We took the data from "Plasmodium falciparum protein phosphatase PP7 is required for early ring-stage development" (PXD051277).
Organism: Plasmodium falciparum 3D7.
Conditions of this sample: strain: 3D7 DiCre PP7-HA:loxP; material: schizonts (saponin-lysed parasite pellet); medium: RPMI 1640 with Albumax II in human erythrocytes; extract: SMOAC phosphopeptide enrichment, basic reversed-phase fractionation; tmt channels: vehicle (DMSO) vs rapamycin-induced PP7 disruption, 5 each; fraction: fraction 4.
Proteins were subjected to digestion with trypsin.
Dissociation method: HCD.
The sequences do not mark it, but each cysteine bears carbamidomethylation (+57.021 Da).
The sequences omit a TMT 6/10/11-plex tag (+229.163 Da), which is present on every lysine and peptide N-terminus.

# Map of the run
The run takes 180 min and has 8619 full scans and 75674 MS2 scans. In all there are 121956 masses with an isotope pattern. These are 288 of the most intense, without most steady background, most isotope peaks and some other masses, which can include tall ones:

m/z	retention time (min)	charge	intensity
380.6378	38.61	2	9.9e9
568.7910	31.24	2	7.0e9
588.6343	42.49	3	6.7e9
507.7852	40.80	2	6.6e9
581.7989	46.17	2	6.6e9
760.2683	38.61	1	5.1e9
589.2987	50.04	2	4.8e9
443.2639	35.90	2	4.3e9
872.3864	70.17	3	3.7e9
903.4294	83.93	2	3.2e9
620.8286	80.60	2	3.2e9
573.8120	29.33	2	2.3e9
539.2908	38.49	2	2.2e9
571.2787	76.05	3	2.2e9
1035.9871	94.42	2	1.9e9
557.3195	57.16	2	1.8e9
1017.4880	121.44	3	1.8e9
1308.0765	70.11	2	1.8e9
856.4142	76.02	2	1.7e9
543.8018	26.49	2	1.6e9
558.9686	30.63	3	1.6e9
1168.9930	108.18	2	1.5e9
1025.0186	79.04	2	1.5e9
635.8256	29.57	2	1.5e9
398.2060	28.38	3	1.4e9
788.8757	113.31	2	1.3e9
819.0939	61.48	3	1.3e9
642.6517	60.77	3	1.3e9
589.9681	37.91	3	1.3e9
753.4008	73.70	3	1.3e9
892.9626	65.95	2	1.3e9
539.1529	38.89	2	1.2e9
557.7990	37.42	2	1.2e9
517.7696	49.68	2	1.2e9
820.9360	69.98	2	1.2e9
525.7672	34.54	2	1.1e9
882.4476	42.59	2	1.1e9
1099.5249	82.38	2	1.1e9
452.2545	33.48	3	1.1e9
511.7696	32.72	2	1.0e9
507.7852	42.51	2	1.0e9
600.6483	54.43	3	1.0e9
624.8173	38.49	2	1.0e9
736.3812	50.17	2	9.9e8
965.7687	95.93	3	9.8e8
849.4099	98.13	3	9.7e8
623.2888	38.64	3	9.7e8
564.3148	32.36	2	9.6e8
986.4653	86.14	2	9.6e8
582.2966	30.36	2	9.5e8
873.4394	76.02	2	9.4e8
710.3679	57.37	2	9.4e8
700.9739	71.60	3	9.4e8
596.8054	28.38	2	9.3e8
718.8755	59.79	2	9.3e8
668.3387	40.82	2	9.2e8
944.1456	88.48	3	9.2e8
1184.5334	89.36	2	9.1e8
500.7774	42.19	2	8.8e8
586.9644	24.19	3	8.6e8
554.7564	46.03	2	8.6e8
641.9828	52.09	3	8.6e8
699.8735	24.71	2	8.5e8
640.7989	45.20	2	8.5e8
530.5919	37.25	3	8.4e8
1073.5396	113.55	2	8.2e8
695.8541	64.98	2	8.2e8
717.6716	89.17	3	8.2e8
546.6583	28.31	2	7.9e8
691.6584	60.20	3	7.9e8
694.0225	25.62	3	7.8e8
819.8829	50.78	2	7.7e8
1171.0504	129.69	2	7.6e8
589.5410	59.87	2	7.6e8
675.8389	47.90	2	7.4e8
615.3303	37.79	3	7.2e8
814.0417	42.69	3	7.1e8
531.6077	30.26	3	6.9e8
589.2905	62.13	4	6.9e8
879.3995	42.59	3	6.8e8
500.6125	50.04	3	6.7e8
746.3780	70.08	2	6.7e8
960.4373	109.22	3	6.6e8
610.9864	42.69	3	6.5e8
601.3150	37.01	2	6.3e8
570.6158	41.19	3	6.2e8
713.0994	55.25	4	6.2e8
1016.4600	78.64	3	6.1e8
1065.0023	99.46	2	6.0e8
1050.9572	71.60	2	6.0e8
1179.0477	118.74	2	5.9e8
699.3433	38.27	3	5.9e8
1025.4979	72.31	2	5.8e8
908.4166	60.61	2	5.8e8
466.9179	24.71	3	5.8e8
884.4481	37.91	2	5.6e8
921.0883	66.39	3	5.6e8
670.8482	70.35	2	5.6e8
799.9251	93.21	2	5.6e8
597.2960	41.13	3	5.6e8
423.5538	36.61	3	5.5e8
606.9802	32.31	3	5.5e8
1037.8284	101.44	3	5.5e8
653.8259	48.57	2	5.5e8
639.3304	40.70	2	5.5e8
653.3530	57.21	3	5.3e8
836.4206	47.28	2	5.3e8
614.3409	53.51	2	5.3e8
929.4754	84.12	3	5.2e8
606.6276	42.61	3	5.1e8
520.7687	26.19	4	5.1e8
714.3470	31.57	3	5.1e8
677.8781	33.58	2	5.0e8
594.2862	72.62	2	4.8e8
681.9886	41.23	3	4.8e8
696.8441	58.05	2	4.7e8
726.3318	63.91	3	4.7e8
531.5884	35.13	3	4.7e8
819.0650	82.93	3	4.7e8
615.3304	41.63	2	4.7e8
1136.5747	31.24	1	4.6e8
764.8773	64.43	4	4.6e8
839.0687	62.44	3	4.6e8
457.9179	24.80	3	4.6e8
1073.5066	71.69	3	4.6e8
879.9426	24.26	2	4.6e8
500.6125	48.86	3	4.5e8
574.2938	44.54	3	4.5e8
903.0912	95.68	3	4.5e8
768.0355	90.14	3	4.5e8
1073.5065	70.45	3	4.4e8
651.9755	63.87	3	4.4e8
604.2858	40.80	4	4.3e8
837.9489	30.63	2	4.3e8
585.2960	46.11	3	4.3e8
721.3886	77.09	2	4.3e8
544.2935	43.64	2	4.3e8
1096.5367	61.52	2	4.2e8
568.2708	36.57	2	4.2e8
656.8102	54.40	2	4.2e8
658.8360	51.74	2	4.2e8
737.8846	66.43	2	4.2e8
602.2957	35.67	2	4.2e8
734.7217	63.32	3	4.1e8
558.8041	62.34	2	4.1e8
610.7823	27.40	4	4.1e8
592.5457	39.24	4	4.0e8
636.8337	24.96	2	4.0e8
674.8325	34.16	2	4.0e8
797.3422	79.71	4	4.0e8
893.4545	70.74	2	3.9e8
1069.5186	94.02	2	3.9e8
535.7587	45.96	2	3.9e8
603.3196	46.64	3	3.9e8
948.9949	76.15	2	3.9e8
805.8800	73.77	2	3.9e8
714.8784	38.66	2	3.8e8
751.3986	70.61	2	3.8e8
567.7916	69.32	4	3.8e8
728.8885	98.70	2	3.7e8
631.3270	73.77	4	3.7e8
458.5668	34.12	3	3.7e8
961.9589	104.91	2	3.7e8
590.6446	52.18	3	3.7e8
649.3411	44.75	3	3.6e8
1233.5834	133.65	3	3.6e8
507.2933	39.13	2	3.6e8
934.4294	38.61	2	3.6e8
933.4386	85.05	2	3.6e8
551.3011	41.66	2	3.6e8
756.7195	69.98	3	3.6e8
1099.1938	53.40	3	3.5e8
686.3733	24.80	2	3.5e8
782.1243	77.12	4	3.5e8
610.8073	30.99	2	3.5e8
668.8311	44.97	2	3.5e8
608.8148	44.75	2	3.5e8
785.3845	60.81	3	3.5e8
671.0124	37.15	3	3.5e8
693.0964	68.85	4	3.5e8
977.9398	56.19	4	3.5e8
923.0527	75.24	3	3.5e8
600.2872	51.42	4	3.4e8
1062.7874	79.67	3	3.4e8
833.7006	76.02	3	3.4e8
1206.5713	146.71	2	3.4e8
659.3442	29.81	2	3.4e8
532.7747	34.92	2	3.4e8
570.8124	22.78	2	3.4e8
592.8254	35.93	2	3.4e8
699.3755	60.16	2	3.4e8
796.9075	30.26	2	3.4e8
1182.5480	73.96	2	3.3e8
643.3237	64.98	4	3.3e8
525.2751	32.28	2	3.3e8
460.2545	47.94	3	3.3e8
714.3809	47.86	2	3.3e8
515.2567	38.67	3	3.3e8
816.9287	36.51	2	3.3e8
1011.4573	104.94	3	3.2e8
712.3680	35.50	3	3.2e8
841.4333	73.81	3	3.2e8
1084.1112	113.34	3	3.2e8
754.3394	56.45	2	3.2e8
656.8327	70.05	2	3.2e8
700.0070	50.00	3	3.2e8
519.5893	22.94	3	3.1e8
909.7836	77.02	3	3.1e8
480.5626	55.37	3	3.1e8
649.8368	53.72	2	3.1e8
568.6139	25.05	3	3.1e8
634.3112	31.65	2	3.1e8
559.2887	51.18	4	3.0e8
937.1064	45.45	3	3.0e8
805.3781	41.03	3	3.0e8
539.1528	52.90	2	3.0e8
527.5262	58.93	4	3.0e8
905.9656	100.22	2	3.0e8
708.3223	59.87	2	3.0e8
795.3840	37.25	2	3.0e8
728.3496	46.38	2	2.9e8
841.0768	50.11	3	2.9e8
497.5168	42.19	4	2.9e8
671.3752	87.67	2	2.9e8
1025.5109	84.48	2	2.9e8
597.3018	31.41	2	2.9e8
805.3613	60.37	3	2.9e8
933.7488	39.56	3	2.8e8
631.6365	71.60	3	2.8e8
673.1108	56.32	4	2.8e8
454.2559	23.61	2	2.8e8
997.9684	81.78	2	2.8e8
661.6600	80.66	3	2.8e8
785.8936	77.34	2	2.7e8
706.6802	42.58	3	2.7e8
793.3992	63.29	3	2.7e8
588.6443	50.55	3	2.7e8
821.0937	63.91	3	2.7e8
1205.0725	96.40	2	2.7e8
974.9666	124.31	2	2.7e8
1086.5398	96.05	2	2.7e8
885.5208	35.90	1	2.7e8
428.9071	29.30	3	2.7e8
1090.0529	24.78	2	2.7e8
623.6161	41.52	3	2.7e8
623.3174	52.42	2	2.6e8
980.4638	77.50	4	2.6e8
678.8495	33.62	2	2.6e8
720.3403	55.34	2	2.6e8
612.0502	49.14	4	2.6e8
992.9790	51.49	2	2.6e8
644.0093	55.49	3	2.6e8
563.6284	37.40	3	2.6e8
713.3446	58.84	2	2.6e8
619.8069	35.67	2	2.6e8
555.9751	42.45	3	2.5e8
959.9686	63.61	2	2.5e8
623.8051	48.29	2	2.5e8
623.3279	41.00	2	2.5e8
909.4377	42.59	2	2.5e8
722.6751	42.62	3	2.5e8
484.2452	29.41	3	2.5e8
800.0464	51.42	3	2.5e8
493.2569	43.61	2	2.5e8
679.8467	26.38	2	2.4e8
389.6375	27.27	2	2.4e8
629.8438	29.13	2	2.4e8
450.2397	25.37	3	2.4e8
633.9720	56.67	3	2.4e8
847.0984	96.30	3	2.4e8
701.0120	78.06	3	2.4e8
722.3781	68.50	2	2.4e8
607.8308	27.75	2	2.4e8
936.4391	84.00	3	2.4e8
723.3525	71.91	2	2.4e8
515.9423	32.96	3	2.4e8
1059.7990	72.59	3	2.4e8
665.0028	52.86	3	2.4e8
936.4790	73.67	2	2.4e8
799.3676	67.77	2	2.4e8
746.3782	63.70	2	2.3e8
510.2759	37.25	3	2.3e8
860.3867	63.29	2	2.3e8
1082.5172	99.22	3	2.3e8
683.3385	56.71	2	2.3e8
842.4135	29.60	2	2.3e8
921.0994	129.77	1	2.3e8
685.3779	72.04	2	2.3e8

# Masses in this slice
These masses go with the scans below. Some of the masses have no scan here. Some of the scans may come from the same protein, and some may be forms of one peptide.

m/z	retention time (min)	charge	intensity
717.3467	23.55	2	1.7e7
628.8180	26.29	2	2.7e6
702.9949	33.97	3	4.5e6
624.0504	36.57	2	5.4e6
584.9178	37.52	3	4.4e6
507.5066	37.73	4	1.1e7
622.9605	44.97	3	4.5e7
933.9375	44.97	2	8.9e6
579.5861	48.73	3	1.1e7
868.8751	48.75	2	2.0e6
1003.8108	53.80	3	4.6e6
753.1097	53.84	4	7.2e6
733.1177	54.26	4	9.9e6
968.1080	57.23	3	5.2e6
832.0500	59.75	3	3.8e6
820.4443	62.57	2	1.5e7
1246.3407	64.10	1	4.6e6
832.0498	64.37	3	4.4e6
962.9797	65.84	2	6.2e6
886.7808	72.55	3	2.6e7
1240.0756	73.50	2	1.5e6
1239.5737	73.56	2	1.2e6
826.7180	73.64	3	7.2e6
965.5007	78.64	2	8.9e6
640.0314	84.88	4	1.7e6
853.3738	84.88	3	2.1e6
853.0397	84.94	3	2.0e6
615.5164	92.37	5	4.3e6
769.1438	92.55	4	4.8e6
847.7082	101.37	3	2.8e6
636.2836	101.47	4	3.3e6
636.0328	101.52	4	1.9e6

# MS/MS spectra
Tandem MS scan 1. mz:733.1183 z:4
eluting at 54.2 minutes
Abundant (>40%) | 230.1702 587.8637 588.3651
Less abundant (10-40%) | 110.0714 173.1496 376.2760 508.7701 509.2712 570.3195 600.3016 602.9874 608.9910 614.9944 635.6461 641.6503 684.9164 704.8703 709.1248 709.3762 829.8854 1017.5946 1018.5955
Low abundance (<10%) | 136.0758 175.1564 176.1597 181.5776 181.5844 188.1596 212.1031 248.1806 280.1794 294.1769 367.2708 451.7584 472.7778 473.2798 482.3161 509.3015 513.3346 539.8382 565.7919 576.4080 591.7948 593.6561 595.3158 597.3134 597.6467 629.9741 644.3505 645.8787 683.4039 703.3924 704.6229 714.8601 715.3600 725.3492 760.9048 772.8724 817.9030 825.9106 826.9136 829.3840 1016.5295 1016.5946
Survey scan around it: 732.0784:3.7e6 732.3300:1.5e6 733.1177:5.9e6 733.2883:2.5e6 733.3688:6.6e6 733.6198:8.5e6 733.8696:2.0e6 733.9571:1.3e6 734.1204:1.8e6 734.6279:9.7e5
Explained peaks:
  230.1702 cleaved tag
  294.1769 b3(2+)
  367.2708 y2(2+)
  376.2760 y1
  482.3161 y4(2+)
  508.7701 b7(2+)
  509.2712 b7(2+) M+1
  565.7919 b8(2+)
  570.3195 b3-NH3
  587.8637 y6(2+)
  588.3651 y6(2+) M+1
  600.3016 b9-H3PO4(2+)
  683.4039 b4-NH3
  829.3840 b13-H3PO4(2+)
  1016.5295 b7
Putative peptide: RNSLSNDNS(ph)LDDDPNTEKK 90%
Protein: WD repeat-containing protein, putative (PF3D7_1228800, Q8I5D0)

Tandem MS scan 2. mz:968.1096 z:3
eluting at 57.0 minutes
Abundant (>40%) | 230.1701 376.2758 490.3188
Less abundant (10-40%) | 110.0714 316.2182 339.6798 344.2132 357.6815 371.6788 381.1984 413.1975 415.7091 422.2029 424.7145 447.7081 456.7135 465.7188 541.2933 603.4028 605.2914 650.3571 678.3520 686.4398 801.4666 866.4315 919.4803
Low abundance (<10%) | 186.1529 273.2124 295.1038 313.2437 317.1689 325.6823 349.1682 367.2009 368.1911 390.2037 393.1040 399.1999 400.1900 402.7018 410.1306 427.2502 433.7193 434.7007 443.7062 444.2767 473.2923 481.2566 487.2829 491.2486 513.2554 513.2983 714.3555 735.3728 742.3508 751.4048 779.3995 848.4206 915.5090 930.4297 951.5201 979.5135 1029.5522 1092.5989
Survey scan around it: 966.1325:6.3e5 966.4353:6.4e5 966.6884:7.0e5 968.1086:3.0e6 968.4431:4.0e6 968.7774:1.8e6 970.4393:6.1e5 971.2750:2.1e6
Explained peaks:
  110.0714 H immonium
  230.1701 cleaved tag
  316.2182 a1
  344.2132 b1
  371.6788 b4(2+)
  376.2758 y1
  413.1975 b5-H2O(2+)
  422.2029 b5(2+)
  427.2502 b2-CH4SO
  456.7135 b6-H3PO4(2+)
  473.2923 y2-NH3
  481.2566 y6-H2O(2+)
  490.3188 y2
  491.2486 b2
  513.2554 b7-H3PO4(2+)
  541.2933 b3-CH4SO
  603.4028 y3
  605.2914 b3
  678.3520 b4-CH4SO
  686.4398 y4-CH4SO
  714.3555 a4
  742.3508 b4
  779.3995 b5-CH4SO
  801.4666 y5-CH4SO
  915.5090 y6-CH4SO
  979.5135 y6
  1029.5522 y7-CH4SO
Putative peptide: NM(ox)NHTS(ph)ILQSNDENNDM(ox)LNK 60%; else NM(ox)NHT(ph)SILQSNDENNDM(ox)LNK 35%; else NM(ox)NHTSILQS(ph)NDENNDM(ox)LNK 5%
The fragments leave the site open.
Protein: WD repeat-containing protein, putative (PF3D7_1228800, Q8I5D0)

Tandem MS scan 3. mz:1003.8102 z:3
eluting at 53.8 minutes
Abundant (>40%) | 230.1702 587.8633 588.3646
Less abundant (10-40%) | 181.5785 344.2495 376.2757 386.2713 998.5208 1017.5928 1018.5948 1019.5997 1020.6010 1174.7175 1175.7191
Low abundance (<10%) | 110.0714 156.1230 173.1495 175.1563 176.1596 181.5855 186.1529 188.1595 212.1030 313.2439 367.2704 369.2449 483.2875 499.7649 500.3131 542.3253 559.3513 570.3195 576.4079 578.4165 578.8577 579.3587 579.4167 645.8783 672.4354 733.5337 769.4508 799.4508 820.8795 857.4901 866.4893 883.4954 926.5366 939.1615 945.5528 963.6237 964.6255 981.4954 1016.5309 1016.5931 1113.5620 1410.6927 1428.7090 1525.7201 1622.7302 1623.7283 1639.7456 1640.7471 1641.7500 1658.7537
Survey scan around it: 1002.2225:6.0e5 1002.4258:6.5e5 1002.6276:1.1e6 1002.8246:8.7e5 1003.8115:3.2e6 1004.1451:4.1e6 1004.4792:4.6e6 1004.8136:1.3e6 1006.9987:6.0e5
Relative to scan 1, this peptide measures about 79.96 Da heavier. Shared peaks include scan 1's y1, y2(2+) and y6(2+).
Explained peaks:
  230.1702 cleaved tag
  367.2704 y2(2+)
  376.2757 y1
  386.2713 b1
  483.2875 b2-NH3
  499.7649 b7-H3PO4(2+)
  500.3131 b2
  559.3513 a3
  570.3195 b3-NH3
  578.8577 y6-H2O(2+)
  579.3587 y6-H2O(2+) M+1
  587.8633 y6(2+)
  588.3646 y6(2+) M+1
  733.5337 y2
  769.4508 b5-H3PO4
  799.4508 internal-PNTEK
  883.4954 b6-H3PO4
  963.6237 y4
  964.6255 y4 M+1
  998.5208 b7-H3PO4
  1174.7175 y6
  1175.7191 y6 M+1
Putative peptide: RNSLS(ph)NDNS(ph)LDDDPNTEKK 85%; else RNS(ph)LSNDNS(ph)LDDDPNTEKK 15%
The fragments leave the site open.
Protein: WD repeat-containing protein, putative (PF3D7_1228800, Q8I5D0)

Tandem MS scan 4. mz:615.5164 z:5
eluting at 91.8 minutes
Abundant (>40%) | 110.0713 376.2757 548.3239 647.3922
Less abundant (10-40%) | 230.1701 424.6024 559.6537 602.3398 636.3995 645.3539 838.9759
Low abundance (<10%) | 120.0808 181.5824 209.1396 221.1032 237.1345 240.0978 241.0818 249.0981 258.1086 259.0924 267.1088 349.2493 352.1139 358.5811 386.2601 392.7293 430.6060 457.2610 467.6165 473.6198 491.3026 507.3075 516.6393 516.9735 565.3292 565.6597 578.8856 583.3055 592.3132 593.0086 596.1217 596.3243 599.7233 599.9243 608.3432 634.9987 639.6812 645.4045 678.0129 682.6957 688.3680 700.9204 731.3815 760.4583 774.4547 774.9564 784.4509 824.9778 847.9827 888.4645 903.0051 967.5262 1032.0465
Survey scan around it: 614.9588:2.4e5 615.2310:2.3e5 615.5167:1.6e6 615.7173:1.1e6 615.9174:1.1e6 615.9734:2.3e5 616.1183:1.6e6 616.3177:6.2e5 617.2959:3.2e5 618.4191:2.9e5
Explained peaks:
  110.0713 H immonium
  120.0808 F immonium
  209.1396 internal-HV-CO
  230.1701 cleaved tag
  237.1345 internal-HV
  240.0978 internal-EQ-H2O
  241.0818 internal-EE-H2O
  249.0981 internal-EH-H2O
  258.1086 internal-EQ
  259.0924 internal-EE
  267.1088 internal-EH
  358.5811 b3(3+)
  376.2757 y1
  392.7293 y5(2+)
  457.2610 b5(3+)
  491.3026 y2
  548.3239 y3
  578.8856 b4-H3PO4(2+)
  592.3132 b8(3+)
  634.9987 b9(3+)
  636.3995 b5-H3PO4(2+)
  647.3922 y4
  678.0129 b10(3+)
  700.9204 b6-H3PO4(2+)
  774.4547 b7-H3PO4(2+)
  774.9564 b7-H3PO4(2+) M+1
  784.4509 y5
  838.9759 b8-H3PO4(2+)
  903.0051 b9-H3PO4(2+)
  967.5262 b10-H3PO4(2+)
  1032.0465 b11-H3PO4(2+)
Putative peptide: KKET(ph)DEFEQEEEHVGDK 99%
Protein: WD repeat-containing protein, putative (PF3D7_1228800, Q8I5D0)

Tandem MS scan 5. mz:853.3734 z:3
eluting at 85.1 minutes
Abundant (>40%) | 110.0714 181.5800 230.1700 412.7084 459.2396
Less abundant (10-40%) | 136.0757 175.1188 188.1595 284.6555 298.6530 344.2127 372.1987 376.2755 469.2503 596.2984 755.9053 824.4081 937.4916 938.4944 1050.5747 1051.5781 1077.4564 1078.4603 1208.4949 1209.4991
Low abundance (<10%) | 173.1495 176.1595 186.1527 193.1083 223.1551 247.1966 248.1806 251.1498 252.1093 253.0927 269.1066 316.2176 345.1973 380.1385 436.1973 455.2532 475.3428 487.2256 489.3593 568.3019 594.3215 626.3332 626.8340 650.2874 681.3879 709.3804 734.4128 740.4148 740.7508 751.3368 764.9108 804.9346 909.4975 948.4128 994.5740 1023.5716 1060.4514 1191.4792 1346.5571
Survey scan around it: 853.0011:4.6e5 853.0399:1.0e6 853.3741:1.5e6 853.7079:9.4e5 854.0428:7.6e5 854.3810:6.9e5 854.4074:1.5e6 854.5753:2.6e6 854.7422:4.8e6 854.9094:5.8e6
Explained peaks:
  110.0714 H immonium
  136.0757 Y immonium
  175.1188 y1
  223.1551 internal-HI-CO
  230.1700 cleaved tag
  251.1498 internal-HI
  253.0927 internal-DH
  269.1066 internal-HM
  298.6530 b3(2+)
  316.2176 a1
  344.2127 b1
  372.1987 y3-CH4SO
  412.7084 b5(2+)
  436.1973 y3
  459.2396 b2
  469.2503 b6(2+)
  487.2256 y4-CH4SO
  568.3019 a3
  594.3215 b8(2+)
  596.2984 b3
  650.2874 y5-CH4SO
  681.3879 a4
  709.3804 b4
  751.3368 y6-CH4SO
  824.4081 b5
  909.4975 a6
  937.4916 b6
  938.4944 b6 M+1
  1050.5747 b7
  1051.5781 b7 M+1
Putative peptide: NDHIDLLHMES(ph)QTYDNM(ox)R selected as M+1 35%; else NDHIDLLHMESQTY(ph)DNM(ox)R selected as M+1 30%; else NDHIDLLHMESQT(ph)YDNM(ox)R selected as M+1 20%
The fragments leave the site open.
Protein: WD repeat-containing protein, putative (PF3D7_1228800, Q8I5D0)

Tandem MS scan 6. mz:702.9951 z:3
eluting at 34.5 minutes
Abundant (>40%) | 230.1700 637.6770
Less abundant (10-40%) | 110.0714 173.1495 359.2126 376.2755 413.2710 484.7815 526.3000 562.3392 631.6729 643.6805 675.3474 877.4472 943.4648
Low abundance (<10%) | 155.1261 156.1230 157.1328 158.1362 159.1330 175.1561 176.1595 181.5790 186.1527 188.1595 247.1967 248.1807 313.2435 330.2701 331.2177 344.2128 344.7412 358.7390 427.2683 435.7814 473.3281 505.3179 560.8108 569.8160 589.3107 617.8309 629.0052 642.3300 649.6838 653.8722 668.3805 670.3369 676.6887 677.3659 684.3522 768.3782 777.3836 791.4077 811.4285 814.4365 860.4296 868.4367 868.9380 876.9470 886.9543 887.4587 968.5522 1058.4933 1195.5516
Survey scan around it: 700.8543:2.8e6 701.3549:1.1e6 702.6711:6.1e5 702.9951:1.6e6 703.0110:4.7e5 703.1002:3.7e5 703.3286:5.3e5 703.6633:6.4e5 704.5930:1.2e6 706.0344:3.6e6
Explained peaks:
  110.0714 H immonium
  230.1700 cleaved tag
  331.2177 a1
  358.7390 b2(2+)
  359.2126 b1
  376.2755 y1
  427.2683 b3(2+)
  484.7815 b4(2+)
  505.3179 y2
  526.3000 b5-H3PO4(2+)
  562.3392 y3
  670.3369 p-H3PO4(3+)
  677.3659 y4
  791.4077 y5
  860.4296 y6-H3PO4
  968.5522 b4
Putative peptide: EKHDT(ph)S(ph)NDGEK 99%
Protein: WD repeat-containing protein, putative (PF3D7_1228800, Q8I5D0)

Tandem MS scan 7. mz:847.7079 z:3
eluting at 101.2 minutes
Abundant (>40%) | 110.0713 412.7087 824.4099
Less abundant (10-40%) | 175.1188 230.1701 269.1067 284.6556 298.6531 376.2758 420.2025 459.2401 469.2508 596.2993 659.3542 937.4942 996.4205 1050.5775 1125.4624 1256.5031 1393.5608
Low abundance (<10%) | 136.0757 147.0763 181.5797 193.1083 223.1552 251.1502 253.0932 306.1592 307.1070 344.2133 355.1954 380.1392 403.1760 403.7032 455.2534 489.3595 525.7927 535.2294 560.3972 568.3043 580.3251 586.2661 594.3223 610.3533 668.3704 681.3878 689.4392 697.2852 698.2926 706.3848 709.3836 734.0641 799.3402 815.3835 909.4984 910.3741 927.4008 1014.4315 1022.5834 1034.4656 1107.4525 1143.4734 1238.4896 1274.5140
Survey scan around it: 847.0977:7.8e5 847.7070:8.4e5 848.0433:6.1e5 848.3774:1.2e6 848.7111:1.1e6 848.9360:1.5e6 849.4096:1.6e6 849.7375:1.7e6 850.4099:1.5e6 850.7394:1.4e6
Explained peaks:
  110.0713 H immonium
  136.0757 Y immonium
  175.1188 y1
  223.1552 internal-HI-CO
  230.1701 cleaved tag
  251.1502 internal-HI
  253.0932 internal-DH
  269.1067 internal-HM
  298.6531 b3(2+)
  306.1592 y2
  344.2133 b1
  355.1954 b4(2+)
  403.1760 y3-NH3
  403.7032 b5-H2O(2+)
  412.7087 b5(2+)
  420.2025 y3
  459.2401 b2
  469.2508 b6(2+)
  525.7927 b7(2+)
  535.2294 y4
  568.3043 a3
  594.3223 b8(2+)
  596.2993 b3
  681.3878 a4
  697.2852 y11-H3PO4(2+)
  698.2926 y5
  709.3836 b4
  799.3402 y6
  824.4099 b5
  909.4984 a6
  910.3741 y7-NH3
  927.4008 y7
  937.4942 b6
  996.4205 y8-H3PO4
  1022.5834 a7
  1050.5775 b7
  1125.4624 y9-H3PO4
  1256.5031 y10-H3PO4
  1393.5608 y11-H3PO4
Putative peptide: NDHIDLLHMES(ph)QTYDNMR 99%
Protein: WD repeat-containing protein, putative (PF3D7_1228800, Q8I5D0)

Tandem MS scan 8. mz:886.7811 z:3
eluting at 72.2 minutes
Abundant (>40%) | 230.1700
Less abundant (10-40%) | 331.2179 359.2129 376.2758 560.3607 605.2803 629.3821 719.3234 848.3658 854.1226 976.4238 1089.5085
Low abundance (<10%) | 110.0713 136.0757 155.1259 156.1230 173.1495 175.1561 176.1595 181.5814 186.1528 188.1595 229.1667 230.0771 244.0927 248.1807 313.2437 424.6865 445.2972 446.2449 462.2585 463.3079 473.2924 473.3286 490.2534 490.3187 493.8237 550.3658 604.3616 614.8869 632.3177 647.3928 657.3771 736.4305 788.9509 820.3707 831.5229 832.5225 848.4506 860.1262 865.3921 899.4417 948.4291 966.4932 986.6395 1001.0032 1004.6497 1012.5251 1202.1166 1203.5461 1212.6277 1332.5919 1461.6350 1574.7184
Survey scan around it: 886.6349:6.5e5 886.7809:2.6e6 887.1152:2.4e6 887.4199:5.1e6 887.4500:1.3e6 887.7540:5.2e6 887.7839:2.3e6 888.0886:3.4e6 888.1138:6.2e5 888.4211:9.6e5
Explained peaks:
  230.0771 internal-DN
  230.1700 cleaved tag
  244.0927 internal-NE
  331.2179 a1
  359.2129 b1
  376.2758 y1
  445.2972 y2-H2O
  462.2585 a2
  463.3079 y2
  490.2534 b2
  493.8237 y5-H3PO4(2+)
  550.3658 y6-H3PO4(2+)
  560.3607 y3
  605.2803 b3
  614.8869 y7-H3PO4(2+)
  629.3821 y4-H3PO4
  719.3234 b4
  736.4305 y9-H3PO4(2+)
  820.3707 a5
  848.3658 b5
  854.1226 p-H3PO4(3+)
  948.4291 a6
  966.4932 b12(2+)
  976.4238 b6
  986.6395 y5-H3PO4
  1001.0032 b13-H3PO4(2+)
  1089.5085 b7
  1203.5461 b8
  1332.5919 b9
  1461.6350 b10
  1574.7184 b11
Putative peptide: EMDNEQINEEIKS(ph)PSK 99%
Protein: WD repeat-containing protein, putative (PF3D7_1228800, Q8I5D0)

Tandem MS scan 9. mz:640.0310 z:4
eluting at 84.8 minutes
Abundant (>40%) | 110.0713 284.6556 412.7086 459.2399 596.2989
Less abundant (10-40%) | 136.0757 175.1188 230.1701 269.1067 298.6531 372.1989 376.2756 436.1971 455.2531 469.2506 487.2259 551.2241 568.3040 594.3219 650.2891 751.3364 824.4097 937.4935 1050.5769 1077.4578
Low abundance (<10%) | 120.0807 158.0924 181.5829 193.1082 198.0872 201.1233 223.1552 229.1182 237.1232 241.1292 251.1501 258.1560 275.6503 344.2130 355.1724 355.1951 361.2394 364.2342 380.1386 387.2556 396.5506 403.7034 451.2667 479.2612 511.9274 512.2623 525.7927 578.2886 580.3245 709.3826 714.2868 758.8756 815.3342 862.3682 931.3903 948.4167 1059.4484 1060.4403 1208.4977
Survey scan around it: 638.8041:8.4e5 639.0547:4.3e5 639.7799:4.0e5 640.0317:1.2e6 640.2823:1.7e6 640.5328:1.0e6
Against scan 7, this peptide measures about 15.99 Da heavier. Shared peaks include that scan's b5, b5(2+), b6, b6(2+), b7, b7(2+), b8(2+) and y1. Moved by the same mass: that scan's y3 to 436.1971, y4 to 551.2241, y5 to 714.2868, y6 to 815.3342.
Explained peaks:
  110.0713 H immonium
  136.0757 Y immonium
  158.0924 y1-NH3
  175.1188 y1
  201.1233 internal-ID-CO
  223.1552 internal-HI-CO
  229.1182 internal-ID
  230.1701 cleaved tag
  251.1501 internal-HI
  258.1560 y2-CH4SO
  269.1067 internal-HM
  298.6531 b3(2+)
  344.2130 b1
  355.1951 b4(2+)
  364.2342 internal-LLH
  372.1989 y3-CH4SO
  396.5506 b8(3+)
  403.7034 b5-H2O(2+)
  412.7086 b5(2+)
  436.1971 y3
  459.2399 b2
  469.2506 b6(2+)
  479.2612 internal-HIDL
  487.2259 y4-CH4SO
  525.7927 b7(2+)
  551.2241 y4
  568.3040 a3
  578.2886 b3-H2O
  594.3219 b8(2+)
  596.2989 b3
  650.2891 y5-CH4SO
  709.3826 b4
  714.2868 y5
  751.3364 y6-CH4SO
  758.8756 b11-H3PO4(2+)
  815.3342 y6
  824.4097 b5
  937.4935 b6
  1050.5769 b7
Putative peptide: NDHIDLLHMES(ph)QTYDNM(ox)R 98%
Protein: WD repeat-containing protein, putative (PF3D7_1228800, Q8I5D0)

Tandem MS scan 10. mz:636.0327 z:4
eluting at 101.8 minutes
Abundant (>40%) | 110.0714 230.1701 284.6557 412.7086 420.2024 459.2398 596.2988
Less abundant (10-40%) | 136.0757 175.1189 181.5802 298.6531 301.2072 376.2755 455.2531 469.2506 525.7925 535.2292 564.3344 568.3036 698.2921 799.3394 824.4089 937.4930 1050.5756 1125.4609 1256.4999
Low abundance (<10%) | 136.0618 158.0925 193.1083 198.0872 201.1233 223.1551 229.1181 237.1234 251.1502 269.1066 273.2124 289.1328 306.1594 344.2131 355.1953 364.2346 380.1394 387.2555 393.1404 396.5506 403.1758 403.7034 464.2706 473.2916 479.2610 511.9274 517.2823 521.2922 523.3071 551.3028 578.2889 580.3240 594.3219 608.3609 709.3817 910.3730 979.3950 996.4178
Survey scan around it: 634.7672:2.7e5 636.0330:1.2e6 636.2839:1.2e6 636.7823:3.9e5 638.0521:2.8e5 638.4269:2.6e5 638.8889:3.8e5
The same neutral mass as scan 7, in a different charge state. The peaks in common include scan 7's b7(2+), b8(2+), y1, y2, y3, y4, y5 and y6.
Explained peaks:
  110.0714 H immonium
  136.0757 Y immonium
  158.0925 y1-NH3
  175.1189 y1
  201.1233 internal-ID-CO
  223.1551 internal-HI-CO
  229.1181 internal-ID
  230.1701 cleaved tag
  251.1502 internal-HI
  269.1066 internal-HM
  289.1328 y2-NH3
  298.6531 b3(2+)
  306.1594 y2
  344.2131 b1
  355.1953 b4(2+)
  364.2346 internal-LLH
  393.1404 internal-YDN
  396.5506 b8(3+)
  403.1758 y3-NH3
  403.7034 b5-H2O(2+)
  412.7086 b5(2+)
  420.2024 y3
  459.2398 b2
  469.2506 b6(2+)
  479.2610 internal-HIDL
  517.2823 b7-NH3(2+)
  525.7925 b7(2+)
  535.2292 y4
  568.3036 a3
  578.2889 b3-H2O
  594.3219 b8(2+)
  596.2988 b3
  698.2921 y5
  709.3817 b4
  799.3394 y6
  824.4089 b5
  910.3730 y7-NH3
  937.4930 b6
  996.4178 y8-H3PO4
  1050.5756 b7
  1125.4609 y9-H3PO4
  1256.4999 y10-H3PO4
Putative peptide: NDHIDLLHMES(ph)QTYDNMR 99%
Protein: WD repeat-containing protein, putative (PF3D7_1228800, Q8I5D0)

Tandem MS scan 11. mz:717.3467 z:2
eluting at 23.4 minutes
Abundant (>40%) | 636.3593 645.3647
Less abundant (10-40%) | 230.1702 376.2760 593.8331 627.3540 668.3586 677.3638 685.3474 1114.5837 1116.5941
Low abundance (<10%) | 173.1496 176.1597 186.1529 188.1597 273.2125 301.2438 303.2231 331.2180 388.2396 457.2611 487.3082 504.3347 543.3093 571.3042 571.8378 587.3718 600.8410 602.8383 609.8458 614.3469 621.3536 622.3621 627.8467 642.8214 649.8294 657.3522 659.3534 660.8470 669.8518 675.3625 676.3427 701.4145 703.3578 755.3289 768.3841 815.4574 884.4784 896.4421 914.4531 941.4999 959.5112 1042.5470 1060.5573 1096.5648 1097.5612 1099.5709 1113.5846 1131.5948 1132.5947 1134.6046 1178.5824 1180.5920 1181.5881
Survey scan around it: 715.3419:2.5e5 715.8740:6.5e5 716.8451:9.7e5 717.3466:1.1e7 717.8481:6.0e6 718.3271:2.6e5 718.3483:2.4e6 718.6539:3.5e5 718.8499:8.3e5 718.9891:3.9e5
Explained peaks:
  230.1702 cleaved tag
  303.2231 a1
  331.2180 b1
  376.2760 y1
  388.2396 b2
  457.2611 b3-H3PO4
  487.3082 y2-NH3
  504.3347 y2
  571.3042 b4-H3PO4
  587.3718 y3-CH4SO
  668.3586 p-H3PO4(2+)
  685.3474 b5-H3PO4
  701.4145 y4-CH4SO
  815.4574 y5-CH4SO
Putative peptide: TGS(ph)NNM(ox)QK 99%
Protein: WD repeat-containing protein, putative (PF3D7_1228800, Q8I5D0)

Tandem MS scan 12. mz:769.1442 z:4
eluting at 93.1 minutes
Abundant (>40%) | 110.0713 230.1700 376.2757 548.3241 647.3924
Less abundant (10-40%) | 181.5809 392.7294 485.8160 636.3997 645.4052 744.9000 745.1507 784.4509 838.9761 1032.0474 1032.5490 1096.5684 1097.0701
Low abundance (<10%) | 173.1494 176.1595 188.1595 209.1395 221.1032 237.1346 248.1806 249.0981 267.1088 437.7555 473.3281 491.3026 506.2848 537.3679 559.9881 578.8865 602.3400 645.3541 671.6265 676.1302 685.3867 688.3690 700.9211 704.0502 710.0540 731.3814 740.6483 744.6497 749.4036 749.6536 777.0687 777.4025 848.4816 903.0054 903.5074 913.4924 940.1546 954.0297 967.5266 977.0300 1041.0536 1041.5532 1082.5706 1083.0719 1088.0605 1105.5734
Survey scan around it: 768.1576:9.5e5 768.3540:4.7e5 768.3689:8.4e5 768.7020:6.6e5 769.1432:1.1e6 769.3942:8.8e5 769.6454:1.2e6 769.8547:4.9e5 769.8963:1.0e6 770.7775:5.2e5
Same neutral mass as scan 4, in a different charge state. Recurring here: scan 4's y1, y2, y3, y4, y5 and y5(2+).
Explained peaks:
  110.0713 H immonium
  209.1395 internal-HV-CO
  230.1700 cleaved tag
  237.1346 internal-HV
  249.0981 internal-EH-H2O
  267.1088 internal-EH
  376.2757 y1
  392.7294 y5(2+)
  491.3026 y2
  537.3679 b3(2+)
  548.3241 y3
  578.8865 b4-H3PO4(2+)
  636.3997 b5-H3PO4(2+)
  647.3924 y4
  685.3867 b5(2+)
  700.9211 b6-H3PO4(2+)
  744.6497 p-H3PO4(4+)
  744.9000 p-H3PO4(4+) M+1
  745.1507 p-H3PO4(4+) M+2
  784.4509 y5
  838.9761 b8-H3PO4(2+)
  903.0054 b9-H3PO4(2+)
  903.5074 b9-H3PO4(2+) M+1
  913.4924 y6
  967.5266 b10-H3PO4(2+)
  1032.0474 b11-H3PO4(2+)
  1032.5490 b11-H3PO4(2+) M+1
  1096.5684 b12-H3PO4(2+)
  1097.0701 b12-H3PO4(2+) M+1
Putative peptide: KKET(ph)DEFEQEEEHVGDK 99%
Protein: WD repeat-containing protein, putative (PF3D7_1228800, Q8I5D0)

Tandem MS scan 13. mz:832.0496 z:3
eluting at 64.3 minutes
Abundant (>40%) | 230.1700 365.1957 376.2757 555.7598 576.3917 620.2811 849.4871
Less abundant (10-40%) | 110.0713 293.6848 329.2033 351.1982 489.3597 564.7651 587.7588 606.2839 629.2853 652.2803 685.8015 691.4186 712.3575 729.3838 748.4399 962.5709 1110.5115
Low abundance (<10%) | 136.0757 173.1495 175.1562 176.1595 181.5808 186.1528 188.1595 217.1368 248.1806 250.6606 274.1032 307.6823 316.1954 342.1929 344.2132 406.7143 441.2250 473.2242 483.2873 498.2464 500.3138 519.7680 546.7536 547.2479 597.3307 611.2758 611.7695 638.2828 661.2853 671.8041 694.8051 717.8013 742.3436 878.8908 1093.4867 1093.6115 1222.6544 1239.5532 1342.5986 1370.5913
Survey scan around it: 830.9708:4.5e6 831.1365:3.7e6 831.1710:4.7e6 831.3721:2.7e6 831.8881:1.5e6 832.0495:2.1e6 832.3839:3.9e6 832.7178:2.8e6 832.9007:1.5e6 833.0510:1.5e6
Explained peaks:
  230.1700 cleaved tag
  250.6606 b2(2+)
  274.1032 internal-TGD
  307.6823 b3(2+)
  344.2132 b1
  365.1957 b4(2+)
  376.2757 y1
  473.2242 b6-H3PO4(2+)
  483.2873 b2-NH3
  489.3597 y2
  500.3138 b2
  576.3917 y3
  587.7588 b8-H3PO4(2+)
  597.3307 b3-NH3
  652.2803 b9-H3PO4(2+)
  691.4186 y4
  712.3575 b4-NH3
  717.8013 b10-H3PO4(2+)
  729.3838 b4
  748.4399 y5
  849.4871 y6
  962.5709 y7
  1093.6115 y8
  1222.6544 y9
Putative peptide: NRNDM(ox)S(ph)NDEMLTGDSIK 99%
Protein: WD repeat-containing protein, putative (PF3D7_1228800, Q8I5D0)

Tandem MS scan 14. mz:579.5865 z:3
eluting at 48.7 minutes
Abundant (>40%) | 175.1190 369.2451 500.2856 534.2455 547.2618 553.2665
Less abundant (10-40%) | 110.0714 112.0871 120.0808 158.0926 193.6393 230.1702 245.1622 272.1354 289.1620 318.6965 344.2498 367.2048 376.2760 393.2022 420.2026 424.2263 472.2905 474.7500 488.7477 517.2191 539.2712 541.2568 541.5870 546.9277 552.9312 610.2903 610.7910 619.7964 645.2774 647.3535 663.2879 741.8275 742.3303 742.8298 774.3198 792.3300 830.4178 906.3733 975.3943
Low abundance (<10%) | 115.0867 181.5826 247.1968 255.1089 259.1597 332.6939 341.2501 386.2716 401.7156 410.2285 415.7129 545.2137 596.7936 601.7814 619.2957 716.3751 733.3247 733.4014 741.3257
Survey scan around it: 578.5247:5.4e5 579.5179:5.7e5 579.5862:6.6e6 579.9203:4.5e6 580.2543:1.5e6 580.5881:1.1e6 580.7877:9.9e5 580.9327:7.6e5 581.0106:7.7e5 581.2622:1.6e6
Explained peaks:
  112.0871 R-NH3 immonium
  120.0808 F immonium
  158.0926 y1-NH3
  175.1190 y1
  193.6393 b1(2+)
  230.1702 cleaved tag
  259.1597 b2(2+)
  272.1354 y2-NH3
  289.1620 y2
  332.6939 b3(2+)
  367.2048 b4-H3PO4(2+)
  386.2716 b1
  420.2026 y3
  424.2263 b5-H3PO4(2+)
  488.7477 b6-H3PO4(2+)
  500.2856 b2-NH3
  517.2191 y4-NH3
  534.2455 y4
  546.9277 p-H3PO4(3+)
  553.2665 b7-H3PO4(2+)
  610.2903 b8-H3PO4(2+)
  610.7910 b8-H3PO4(2+) M+1
  645.2774 y5-H2O
  647.3535 b3-NH3
  663.2879 y5
  733.4014 b4-H3PO4
  774.3198 y6-H2O
  792.3300 y6
  906.3733 y7
  975.3943 y8-H3PO4
Putative peptide: RMFS(ph)NEENMNR 99%
Protein: WD repeat-containing protein, putative (PF3D7_1228800, Q8I5D0)

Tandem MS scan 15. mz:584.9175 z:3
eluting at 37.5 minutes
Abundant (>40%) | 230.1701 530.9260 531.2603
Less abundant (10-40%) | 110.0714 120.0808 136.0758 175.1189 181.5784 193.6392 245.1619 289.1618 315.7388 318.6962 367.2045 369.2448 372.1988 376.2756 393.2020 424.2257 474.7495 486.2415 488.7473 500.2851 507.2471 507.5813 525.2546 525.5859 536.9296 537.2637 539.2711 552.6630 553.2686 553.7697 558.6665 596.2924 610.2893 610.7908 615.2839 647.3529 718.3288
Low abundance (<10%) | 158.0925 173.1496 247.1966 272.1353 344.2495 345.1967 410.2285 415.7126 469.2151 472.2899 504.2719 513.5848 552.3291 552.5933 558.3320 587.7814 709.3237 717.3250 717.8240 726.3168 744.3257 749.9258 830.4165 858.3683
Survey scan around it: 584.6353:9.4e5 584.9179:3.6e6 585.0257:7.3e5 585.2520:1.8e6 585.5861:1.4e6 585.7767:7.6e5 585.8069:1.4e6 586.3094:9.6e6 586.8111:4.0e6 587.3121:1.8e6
Against scan 14, the neutral mass is about 15.99 Da heavier. Shared peaks include that scan's b1(2+), y1 and y2.
Explained peaks:
  120.0808 F immonium
  158.0925 y1-NH3
  175.1189 y1
  193.6392 b1(2+)
  230.1701 cleaved tag
  272.1353 y2-NH3
  289.1618 y2
  367.2045 b4-H3PO4(2+)
  372.1988 y3-CH4SO
  424.2257 b5-H3PO4(2+)
  486.2415 y4-CH4SO
  488.7473 b6-H3PO4(2+)
  500.2851 b2-NH3
  553.2686 b7-H3PO4(2+)
  553.7697 b7-H3PO4(2+) M+1
  610.2893 b8-H3PO4(2+)
  610.7908 b8-H3PO4(2+) M+1
  615.2839 y5-CH4SO
  647.3529 b3-NH3
  744.3257 y6-CH4SO
  858.3683 y7-CH4SO
Putative peptide: RMFS(ph)NEENM(ox)NR 99%
Protein: WD repeat-containing protein, putative (PF3D7_1228800, Q8I5D0)

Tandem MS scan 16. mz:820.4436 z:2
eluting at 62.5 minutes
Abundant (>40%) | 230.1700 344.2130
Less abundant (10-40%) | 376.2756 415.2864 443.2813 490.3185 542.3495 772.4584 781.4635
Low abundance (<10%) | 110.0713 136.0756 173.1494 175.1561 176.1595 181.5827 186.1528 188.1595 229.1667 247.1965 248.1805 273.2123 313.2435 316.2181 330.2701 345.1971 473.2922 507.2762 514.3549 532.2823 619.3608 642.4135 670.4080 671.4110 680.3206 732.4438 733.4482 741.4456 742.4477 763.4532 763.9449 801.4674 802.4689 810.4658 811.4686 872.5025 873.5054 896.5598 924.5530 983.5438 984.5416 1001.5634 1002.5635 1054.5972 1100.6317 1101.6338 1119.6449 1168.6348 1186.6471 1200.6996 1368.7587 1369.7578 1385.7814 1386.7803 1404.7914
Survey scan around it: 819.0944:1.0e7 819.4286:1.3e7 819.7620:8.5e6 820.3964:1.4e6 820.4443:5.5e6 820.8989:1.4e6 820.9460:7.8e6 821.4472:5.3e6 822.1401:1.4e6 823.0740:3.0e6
Explained peaks:
  230.1700 cleaved tag
  316.2181 a1
  344.2130 b1
  376.2756 y1
  415.2864 a2
  443.2813 b2
  473.2922 y2-NH3
  490.3185 y2
  514.3549 a3
  542.3495 b3
  619.3608 y3
  642.4135 a4
  670.4080 b4
  732.4438 y4
  741.4456 b5
  801.4674 y5-H3PO4
  810.4658 b6-H3PO4
  872.5025 y6-H3PO4
Putative peptide: NVVQAS(ph)IENK 99%
Protein: WD repeat-containing protein, putative (PF3D7_1228800, Q8I5D0)

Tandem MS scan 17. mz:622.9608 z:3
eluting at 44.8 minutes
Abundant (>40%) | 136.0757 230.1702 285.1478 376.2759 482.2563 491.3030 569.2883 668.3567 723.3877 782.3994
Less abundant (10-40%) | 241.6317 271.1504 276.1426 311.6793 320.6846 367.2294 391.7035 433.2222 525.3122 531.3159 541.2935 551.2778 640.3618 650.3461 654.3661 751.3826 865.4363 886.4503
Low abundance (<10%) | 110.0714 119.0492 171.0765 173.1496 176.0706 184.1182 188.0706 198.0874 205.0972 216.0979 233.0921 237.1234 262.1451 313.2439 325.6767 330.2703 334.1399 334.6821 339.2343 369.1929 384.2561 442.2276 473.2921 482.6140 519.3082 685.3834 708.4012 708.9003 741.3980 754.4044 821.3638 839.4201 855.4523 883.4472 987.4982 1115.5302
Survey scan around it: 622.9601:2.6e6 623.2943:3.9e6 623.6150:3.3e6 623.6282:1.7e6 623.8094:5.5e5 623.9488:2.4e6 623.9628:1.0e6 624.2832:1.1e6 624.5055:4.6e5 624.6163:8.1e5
Explained peaks:
  110.0714 H immonium
  136.0757 Y immonium
  184.1182 b1(2+)
  198.0874 internal-NT-H2O
  216.0979 internal-NT
  230.1702 cleaved tag
  241.6317 b2(2+)
  276.1426 b3-H2O(2+)
  285.1478 b3(2+)
  325.6767 b4-H2O(2+)
  334.6821 b4(2+)
  339.2343 a1
  367.2294 b1
  376.2759 y1
  391.7035 b5(2+)
  433.2222 b6-H2O(2+)
  442.2276 b6(2+)
  473.2921 y2-H2O
  482.2563 b2
  491.3030 y2
  541.2935 a3
  551.2778 b3-H2O
  569.2883 b3
  640.3618 a4
  650.3461 b4-H2O
  654.3661 y3
  668.3567 b4
  723.3877 y4-H3PO4
  754.4044 a5
  782.3994 b5
  821.3638 y4
  855.4523 a6
  865.4363 b6-H2O
  883.4472 b6
  886.4503 y5-H3PO4
  987.4982 y6-H3PO4
  1115.5302 b8-H3PO4
Putative peptide: HDSVNTYS(ph)YDK 99%
Protein: WD repeat-containing protein, putative (PF3D7_1228800, Q8I5D0)

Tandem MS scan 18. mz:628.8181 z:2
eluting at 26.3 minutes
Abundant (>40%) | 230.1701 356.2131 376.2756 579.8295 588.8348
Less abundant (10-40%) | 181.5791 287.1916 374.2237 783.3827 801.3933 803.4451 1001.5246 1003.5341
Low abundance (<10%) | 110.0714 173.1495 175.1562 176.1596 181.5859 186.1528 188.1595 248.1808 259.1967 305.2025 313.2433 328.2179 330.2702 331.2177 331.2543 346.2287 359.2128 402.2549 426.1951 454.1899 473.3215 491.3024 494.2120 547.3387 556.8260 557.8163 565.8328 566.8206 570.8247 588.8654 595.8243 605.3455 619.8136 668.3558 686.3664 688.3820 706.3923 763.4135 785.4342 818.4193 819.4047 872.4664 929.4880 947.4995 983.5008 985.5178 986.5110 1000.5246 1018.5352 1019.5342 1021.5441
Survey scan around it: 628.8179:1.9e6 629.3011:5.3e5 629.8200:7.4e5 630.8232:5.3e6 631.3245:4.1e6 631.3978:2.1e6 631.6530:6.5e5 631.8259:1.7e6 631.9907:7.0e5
Explained peaks:
  230.1701 cleaved tag
  259.1967 a1
  287.1916 b1
  356.2131 b2-H3PO4
  376.2756 y1
  426.1951 a2
  454.1899 b2
  491.3024 y2
  579.8295 p-H3PO4(2+)
  605.3455 y3
  619.8136 p-H2O(2+)
  668.3558 b5-H3PO4
  688.3820 y4-H2O
  706.3923 y4
  783.3827 b6-H3PO4
  785.4342 y5-H2O
  803.4451 y5
  872.4664 y6-H3PO4
Putative peptide: GS(ph)PTNDK 99%
Protein: WD repeat-containing protein, putative (PF3D7_1228800, Q8I5D0)

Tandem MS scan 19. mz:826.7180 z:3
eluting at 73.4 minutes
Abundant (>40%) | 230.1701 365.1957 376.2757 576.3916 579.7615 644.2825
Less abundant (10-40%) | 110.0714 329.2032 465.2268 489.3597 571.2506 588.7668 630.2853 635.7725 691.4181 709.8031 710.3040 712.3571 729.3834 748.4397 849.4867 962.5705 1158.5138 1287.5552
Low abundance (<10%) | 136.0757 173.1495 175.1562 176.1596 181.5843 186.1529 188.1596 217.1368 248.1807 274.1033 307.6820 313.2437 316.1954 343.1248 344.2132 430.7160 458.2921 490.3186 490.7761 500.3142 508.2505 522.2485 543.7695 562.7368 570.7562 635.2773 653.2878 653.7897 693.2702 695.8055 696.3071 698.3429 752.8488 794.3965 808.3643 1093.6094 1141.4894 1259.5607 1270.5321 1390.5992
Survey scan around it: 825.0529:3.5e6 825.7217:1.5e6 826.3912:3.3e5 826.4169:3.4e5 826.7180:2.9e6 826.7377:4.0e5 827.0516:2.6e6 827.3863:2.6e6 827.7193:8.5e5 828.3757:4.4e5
Compared with scan 13, the neutral mass is about 15.99 Da lighter. Shared peaks include that scan's y1, y2, y3, y4, y5, y6, y7 and y8.
Explained peaks:
  230.1701 cleaved tag
  274.1033 internal-TGD
  307.6820 b3(2+)
  344.2132 b1
  365.1957 b4(2+)
  376.2757 y1
  430.7160 b5(2+)
  465.2268 b6-H3PO4(2+)
  489.3597 y2
  500.3142 b2
  522.2485 b7-H3PO4(2+)
  576.3916 y3
  579.7615 b8-H3PO4(2+)
  644.2825 b9-H3PO4(2+)
  691.4181 y4
  693.2702 b9(2+)
  709.8031 b10-H3PO4(2+)
  710.3040 b10-H3PO4(2+) M+1
  712.3571 b4-NH3
  729.3834 b4
  748.4397 y5
  849.4867 y6
  962.5705 y7
  1093.6094 y8
  1158.5138 b8-H3PO4
  1287.5552 b9-H3PO4
Putative peptide: NRNDMS(ph)NDEMLTGDSIK 99%
Protein: WD repeat-containing protein, putative (PF3D7_1228800, Q8I5D0)

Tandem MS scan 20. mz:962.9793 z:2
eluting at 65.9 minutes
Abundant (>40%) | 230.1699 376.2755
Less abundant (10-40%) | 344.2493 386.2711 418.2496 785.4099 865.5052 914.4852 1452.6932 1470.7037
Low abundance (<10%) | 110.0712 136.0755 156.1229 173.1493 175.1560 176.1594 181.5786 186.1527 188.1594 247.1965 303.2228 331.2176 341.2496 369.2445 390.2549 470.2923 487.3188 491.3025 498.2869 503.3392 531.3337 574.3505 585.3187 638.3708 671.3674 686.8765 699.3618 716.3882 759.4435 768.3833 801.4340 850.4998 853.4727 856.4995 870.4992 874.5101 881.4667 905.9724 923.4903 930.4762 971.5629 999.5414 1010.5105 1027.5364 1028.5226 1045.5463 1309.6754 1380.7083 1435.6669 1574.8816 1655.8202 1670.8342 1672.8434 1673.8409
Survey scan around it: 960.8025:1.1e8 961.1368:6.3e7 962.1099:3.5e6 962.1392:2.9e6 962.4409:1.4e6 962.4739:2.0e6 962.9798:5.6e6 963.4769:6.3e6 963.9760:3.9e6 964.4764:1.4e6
Explained peaks:
  230.1699 cleaved tag
  303.2228 a1
  331.2176 b1
  376.2755 y1
  390.2549 a2
  418.2496 b2
  503.3392 a3
  531.3337 b3
  759.4435 b5
Putative peptide: TSIIDS(ph)NSS(ph)VRK 40%; else TSIIDS(ph)NS(ph)SVRK 25%; else TSIIDSNS(ph)S(ph)VRK 20%
The fragments leave the site open.
Protein: WD repeat-containing protein, putative (PF3D7_1228800, Q8I5D0)

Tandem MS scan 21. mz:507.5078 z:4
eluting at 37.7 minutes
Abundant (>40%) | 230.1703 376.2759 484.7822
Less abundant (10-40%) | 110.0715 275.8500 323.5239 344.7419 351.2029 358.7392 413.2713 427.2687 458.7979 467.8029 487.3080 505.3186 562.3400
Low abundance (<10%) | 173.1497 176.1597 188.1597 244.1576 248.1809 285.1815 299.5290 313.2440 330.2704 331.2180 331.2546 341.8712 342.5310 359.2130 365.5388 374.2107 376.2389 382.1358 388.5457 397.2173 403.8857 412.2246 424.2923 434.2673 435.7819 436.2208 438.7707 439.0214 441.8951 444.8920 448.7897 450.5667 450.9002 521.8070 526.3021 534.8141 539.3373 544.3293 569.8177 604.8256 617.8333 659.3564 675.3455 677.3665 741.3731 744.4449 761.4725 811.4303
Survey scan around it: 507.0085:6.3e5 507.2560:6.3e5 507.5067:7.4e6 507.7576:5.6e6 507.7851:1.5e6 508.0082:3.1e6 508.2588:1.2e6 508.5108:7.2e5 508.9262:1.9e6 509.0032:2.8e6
Relative to scan 6, the neutral mass is about 79.96 Da lighter. Shared peaks include scan 6's b1, b2(2+), b3(2+), b4(2+), y1, y2, y3 and y4.
Explained peaks:
  110.0715 H immonium
  230.1703 cleaved tag
  244.1576 y2-H2O(2+)
  285.1815 b3(3+)
  323.5239 b4(3+)
  331.2180 a1
  358.7392 b2(2+)
  359.2130 b1
  376.2759 y1
  427.2687 b3(2+)
  484.7822 b4(2+)
  487.3080 y2-H2O
  505.3186 y2
  526.3021 b5-H3PO4(2+)
  544.3293 y3-H2O
  562.3400 y3
  569.8177 b6-H3PO4(2+)
  659.3564 y4-H2O
  677.3665 y4
Putative peptide: EKHDT(ph)SNDGEK 70%; else EKHDTS(ph)NDGEK 30%
The fragments leave the site open.
Protein: WD repeat-containing protein, putative (PF3D7_1228800, Q8I5D0)

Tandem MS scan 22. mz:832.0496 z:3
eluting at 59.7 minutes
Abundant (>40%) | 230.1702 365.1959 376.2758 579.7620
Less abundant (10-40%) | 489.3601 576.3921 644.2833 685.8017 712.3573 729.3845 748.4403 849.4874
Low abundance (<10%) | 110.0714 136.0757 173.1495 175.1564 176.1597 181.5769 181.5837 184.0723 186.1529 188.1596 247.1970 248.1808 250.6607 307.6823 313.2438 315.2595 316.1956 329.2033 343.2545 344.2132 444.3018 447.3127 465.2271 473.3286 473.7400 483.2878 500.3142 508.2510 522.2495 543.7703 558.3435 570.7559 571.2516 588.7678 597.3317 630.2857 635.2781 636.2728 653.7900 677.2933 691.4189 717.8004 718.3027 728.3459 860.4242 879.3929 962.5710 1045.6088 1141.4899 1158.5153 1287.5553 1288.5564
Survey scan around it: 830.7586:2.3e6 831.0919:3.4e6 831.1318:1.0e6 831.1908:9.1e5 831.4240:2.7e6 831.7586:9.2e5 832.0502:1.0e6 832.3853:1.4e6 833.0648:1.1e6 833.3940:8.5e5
The same precursor as scan 13, but 5 min earlier. A modification may sit on another residue here, which would move the fragments between the two sites. The peaks in common include scan 13's b4(2+), y1, y2, y3, y4, y5, y6 and y7.
Explained peaks:
  230.1702 cleaved tag
  250.6607 b2(2+)
  307.6823 b3(2+)
  344.2132 b1
  365.1959 b4(2+)
  376.2758 y1
  465.2271 b6-H3PO4(2+)
  483.2878 b2-NH3
  489.3601 y2
  500.3142 b2
  522.2495 b7-H3PO4(2+)
  576.3921 y3
  579.7620 b8-H3PO4(2+)
  597.3317 b3-NH3
  644.2833 b9-H3PO4(2+)
  691.4189 y4
  712.3573 b4-NH3
  717.8004 b10-H3PO4(2+)
  718.3027 b10-H3PO4(2+) M+1
  729.3845 b4
  748.4403 y5
  849.4874 y6
  860.4242 b5
  962.5710 y7
  1045.6088 y8-CH4SO
  1158.5153 b8-H3PO4
  1287.5553 b9-H3PO4
  1288.5564 b9-H3PO4 M+1
Putative peptide: NRNDMS(ph)NDEM(ox)LTGDSIK 99%
Protein: WD repeat-containing protein, putative (PF3D7_1228800, Q8I5D0)

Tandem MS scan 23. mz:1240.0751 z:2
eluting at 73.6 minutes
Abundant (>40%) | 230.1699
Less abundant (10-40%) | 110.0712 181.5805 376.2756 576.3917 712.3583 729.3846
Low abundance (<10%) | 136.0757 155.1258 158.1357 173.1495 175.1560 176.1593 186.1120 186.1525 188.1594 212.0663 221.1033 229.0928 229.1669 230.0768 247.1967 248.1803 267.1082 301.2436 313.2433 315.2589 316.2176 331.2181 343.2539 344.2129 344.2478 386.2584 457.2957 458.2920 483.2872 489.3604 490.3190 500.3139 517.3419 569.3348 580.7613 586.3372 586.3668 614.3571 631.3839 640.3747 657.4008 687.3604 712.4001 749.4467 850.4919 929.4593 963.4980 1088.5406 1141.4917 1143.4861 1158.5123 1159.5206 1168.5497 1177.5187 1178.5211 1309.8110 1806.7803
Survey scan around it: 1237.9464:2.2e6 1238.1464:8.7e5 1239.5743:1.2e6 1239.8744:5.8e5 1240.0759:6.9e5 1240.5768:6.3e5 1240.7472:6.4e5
Explained peaks:
  230.1699 cleaved tag
  316.2176 a1
  344.2129 b1
  376.2756 y1
  483.2872 b2-NH3
  489.3604 y2
  500.3139 b2
  576.3917 y3
  586.3668 a3
  614.3571 b3
  712.3583 b4-NH3
  729.3846 b4
  1158.5123 b8-H3PO4
  1159.5206 b8-H3PO4 M+1
Putative peptide: NRNDMS(ph)NDEMLTGDSIK selected as M+1 75%; else NRNDMSNDEMLT(ph)GDSIK selected as M+1 15%
The fragments leave the site open.
Protein: WD repeat-containing protein, putative (PF3D7_1228800, Q8I5D0)

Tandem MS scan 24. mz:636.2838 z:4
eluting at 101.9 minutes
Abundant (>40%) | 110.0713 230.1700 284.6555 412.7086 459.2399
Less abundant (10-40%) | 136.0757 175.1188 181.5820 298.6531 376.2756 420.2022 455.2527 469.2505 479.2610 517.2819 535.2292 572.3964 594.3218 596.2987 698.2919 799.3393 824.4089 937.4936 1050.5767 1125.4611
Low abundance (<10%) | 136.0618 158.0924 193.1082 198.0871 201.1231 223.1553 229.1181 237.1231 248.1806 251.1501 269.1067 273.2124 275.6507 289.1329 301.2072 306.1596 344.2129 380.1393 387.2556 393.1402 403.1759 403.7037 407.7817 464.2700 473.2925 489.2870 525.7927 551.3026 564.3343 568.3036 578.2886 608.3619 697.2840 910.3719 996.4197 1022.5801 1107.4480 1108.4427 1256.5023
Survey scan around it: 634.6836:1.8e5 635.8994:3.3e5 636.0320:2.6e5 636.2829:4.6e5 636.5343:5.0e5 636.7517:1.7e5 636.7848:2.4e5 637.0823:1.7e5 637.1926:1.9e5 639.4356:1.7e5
Explained peaks:
  110.0713 H immonium
  136.0757 Y immonium
  158.0924 y1-NH3
  175.1188 y1
  201.1231 internal-ID-CO
  223.1553 internal-HI-CO
  229.1181 internal-ID
  230.1700 cleaved tag
  251.1501 internal-HI
  269.1067 internal-HM
  289.1329 y2-NH3
  298.6531 b3(2+)
  306.1596 y2
  344.2129 b1
  393.1402 internal-YDN
  403.1759 y3-NH3
  403.7037 b5-H2O(2+)
  412.7086 b5(2+)
  420.2022 y3
  459.2399 b2
  469.2505 b6(2+)
  479.2610 internal-HIDL
  517.2819 b7-NH3(2+)
  525.7927 b7(2+)
  535.2292 y4
  568.3036 a3
  578.2886 b3-H2O
  594.3218 b8(2+)
  596.2987 b3
  697.2840 y11-H3PO4(2+)
  698.2919 y5
  799.3393 y6
  824.4089 b5
  910.3719 y7-NH3
  937.4936 b6
  996.4197 y8-H3PO4
  1022.5801 a7
  1050.5767 b7
  1125.4611 y9-H3PO4
  1256.5023 y10-H3PO4
Putative peptide: NDHIDLLHMES(ph)QTYDNMR selected as M+1 99%
Protein: WD repeat-containing protein, putative (PF3D7_1228800, Q8I5D0)

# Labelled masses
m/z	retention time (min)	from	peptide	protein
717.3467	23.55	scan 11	TGS(ph)NNM(ox)QK	WD repeat-containing protein, putative (Q8I5D0)
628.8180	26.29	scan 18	GS(ph)PTNDK	WD repeat-containing protein, putative (Q8I5D0)
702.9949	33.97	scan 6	EKHDT(ph)S(ph)NDGEK	WD repeat-containing protein, putative (Q8I5D0)
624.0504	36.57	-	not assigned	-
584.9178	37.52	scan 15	RMFS(ph)NEENM(ox)NR	WD repeat-containing protein, putative (Q8I5D0)
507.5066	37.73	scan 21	EKHDT(ph)SNDGEK (site uncertain)	WD repeat-containing protein, putative (Q8I5D0)
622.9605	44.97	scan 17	HDSVNTYS(ph)YDK	WD repeat-containing protein, putative (Q8I5D0)
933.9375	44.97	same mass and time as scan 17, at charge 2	HDSVNTYS(ph)YDK	WD repeat-containing protein, putative (Q8I5D0)
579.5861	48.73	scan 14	RMFS(ph)NEENMNR	WD repeat-containing protein, putative (Q8I5D0)
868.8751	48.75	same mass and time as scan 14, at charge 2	RMFS(ph)NEENMNR	WD repeat-containing protein, putative (Q8I5D0)
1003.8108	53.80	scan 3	RNSLS(ph)NDNS(ph)LDDDPNTEKK (site uncertain)	WD repeat-containing protein, putative (Q8I5D0)
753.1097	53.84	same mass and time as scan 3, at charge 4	RNSLS(ph)NDNS(ph)LDDDPNTEKK (site uncertain)	WD repeat-containing protein, putative (Q8I5D0)
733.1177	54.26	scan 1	RNSLSNDNS(ph)LDDDPNTEKK	WD repeat-containing protein, putative (Q8I5D0)
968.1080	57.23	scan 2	NM(ox)NHTS(ph)ILQSNDENNDM(ox)LNK (site uncertain)	WD repeat-containing protein, putative (Q8I5D0)
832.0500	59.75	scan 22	NRNDMS(ph)NDEM(ox)LTGDSIK	WD repeat-containing protein, putative (Q8I5D0)
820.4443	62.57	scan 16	NVVQAS(ph)IENK	WD repeat-containing protein, putative (Q8I5D0)
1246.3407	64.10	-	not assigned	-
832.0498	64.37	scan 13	NRNDM(ox)S(ph)NDEMLTGDSIK	WD repeat-containing protein, putative (Q8I5D0)
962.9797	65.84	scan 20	TSIIDS(ph)NSS(ph)VRK (site uncertain)	WD repeat-containing protein, putative (Q8I5D0)
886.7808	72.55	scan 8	EMDNEQINEEIKS(ph)PSK	WD repeat-containing protein, putative (Q8I5D0)
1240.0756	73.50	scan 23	NRNDMS(ph)NDEMLTGDSIK selected as M+1 (site uncertain)	WD repeat-containing protein, putative (Q8I5D0)
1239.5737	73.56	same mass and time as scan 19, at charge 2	NRNDMS(ph)NDEMLTGDSIK	WD repeat-containing protein, putative (Q8I5D0)
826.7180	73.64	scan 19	NRNDMS(ph)NDEMLTGDSIK	WD repeat-containing protein, putative (Q8I5D0)
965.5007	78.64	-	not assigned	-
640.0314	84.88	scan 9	NDHIDLLHMES(ph)QTYDNM(ox)R	WD repeat-containing protein, putative (Q8I5D0)
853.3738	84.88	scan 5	NDHIDLLHMES(ph)QTYDNM(ox)R selected as M+1 (site uncertain)	WD repeat-containing protein, putative (Q8I5D0)
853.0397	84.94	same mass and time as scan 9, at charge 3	NDHIDLLHMES(ph)QTYDNM(ox)R	WD repeat-containing protein, putative (Q8I5D0)
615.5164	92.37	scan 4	KKET(ph)DEFEQEEEHVGDK	WD repeat-containing protein, putative (Q8I5D0)
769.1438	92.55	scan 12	KKET(ph)DEFEQEEEHVGDK	WD repeat-containing protein, putative (Q8I5D0)
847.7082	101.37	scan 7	NDHIDLLHMES(ph)QTYDNMR	WD repeat-containing protein, putative (Q8I5D0)
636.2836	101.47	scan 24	NDHIDLLHMES(ph)QTYDNMR selected as M+1	WD repeat-containing protein, putative (Q8I5D0)
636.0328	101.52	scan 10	NDHIDLLHMES(ph)QTYDNMR	WD repeat-containing protein, putative (Q8I5D0)

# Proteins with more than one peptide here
- Scans 1, 2, 3, 4, 5, 6, 7, 8, 9, 10, 11, 12, 13, 14, 15, 16, 17, 18, 19, 20, 21, 22, 23 and 24: 13 peptides of WD repeat-containing protein, putative (PF3D7_1228800, Q8I5D0). These scans cover residues 971-989, 1073-1099, 1326-1332, 1430-1445, 1466-1477, 1591-1609, 1657-1694, 1709-1725, 1774-1784 and 1798-1808 of its 3209 residues.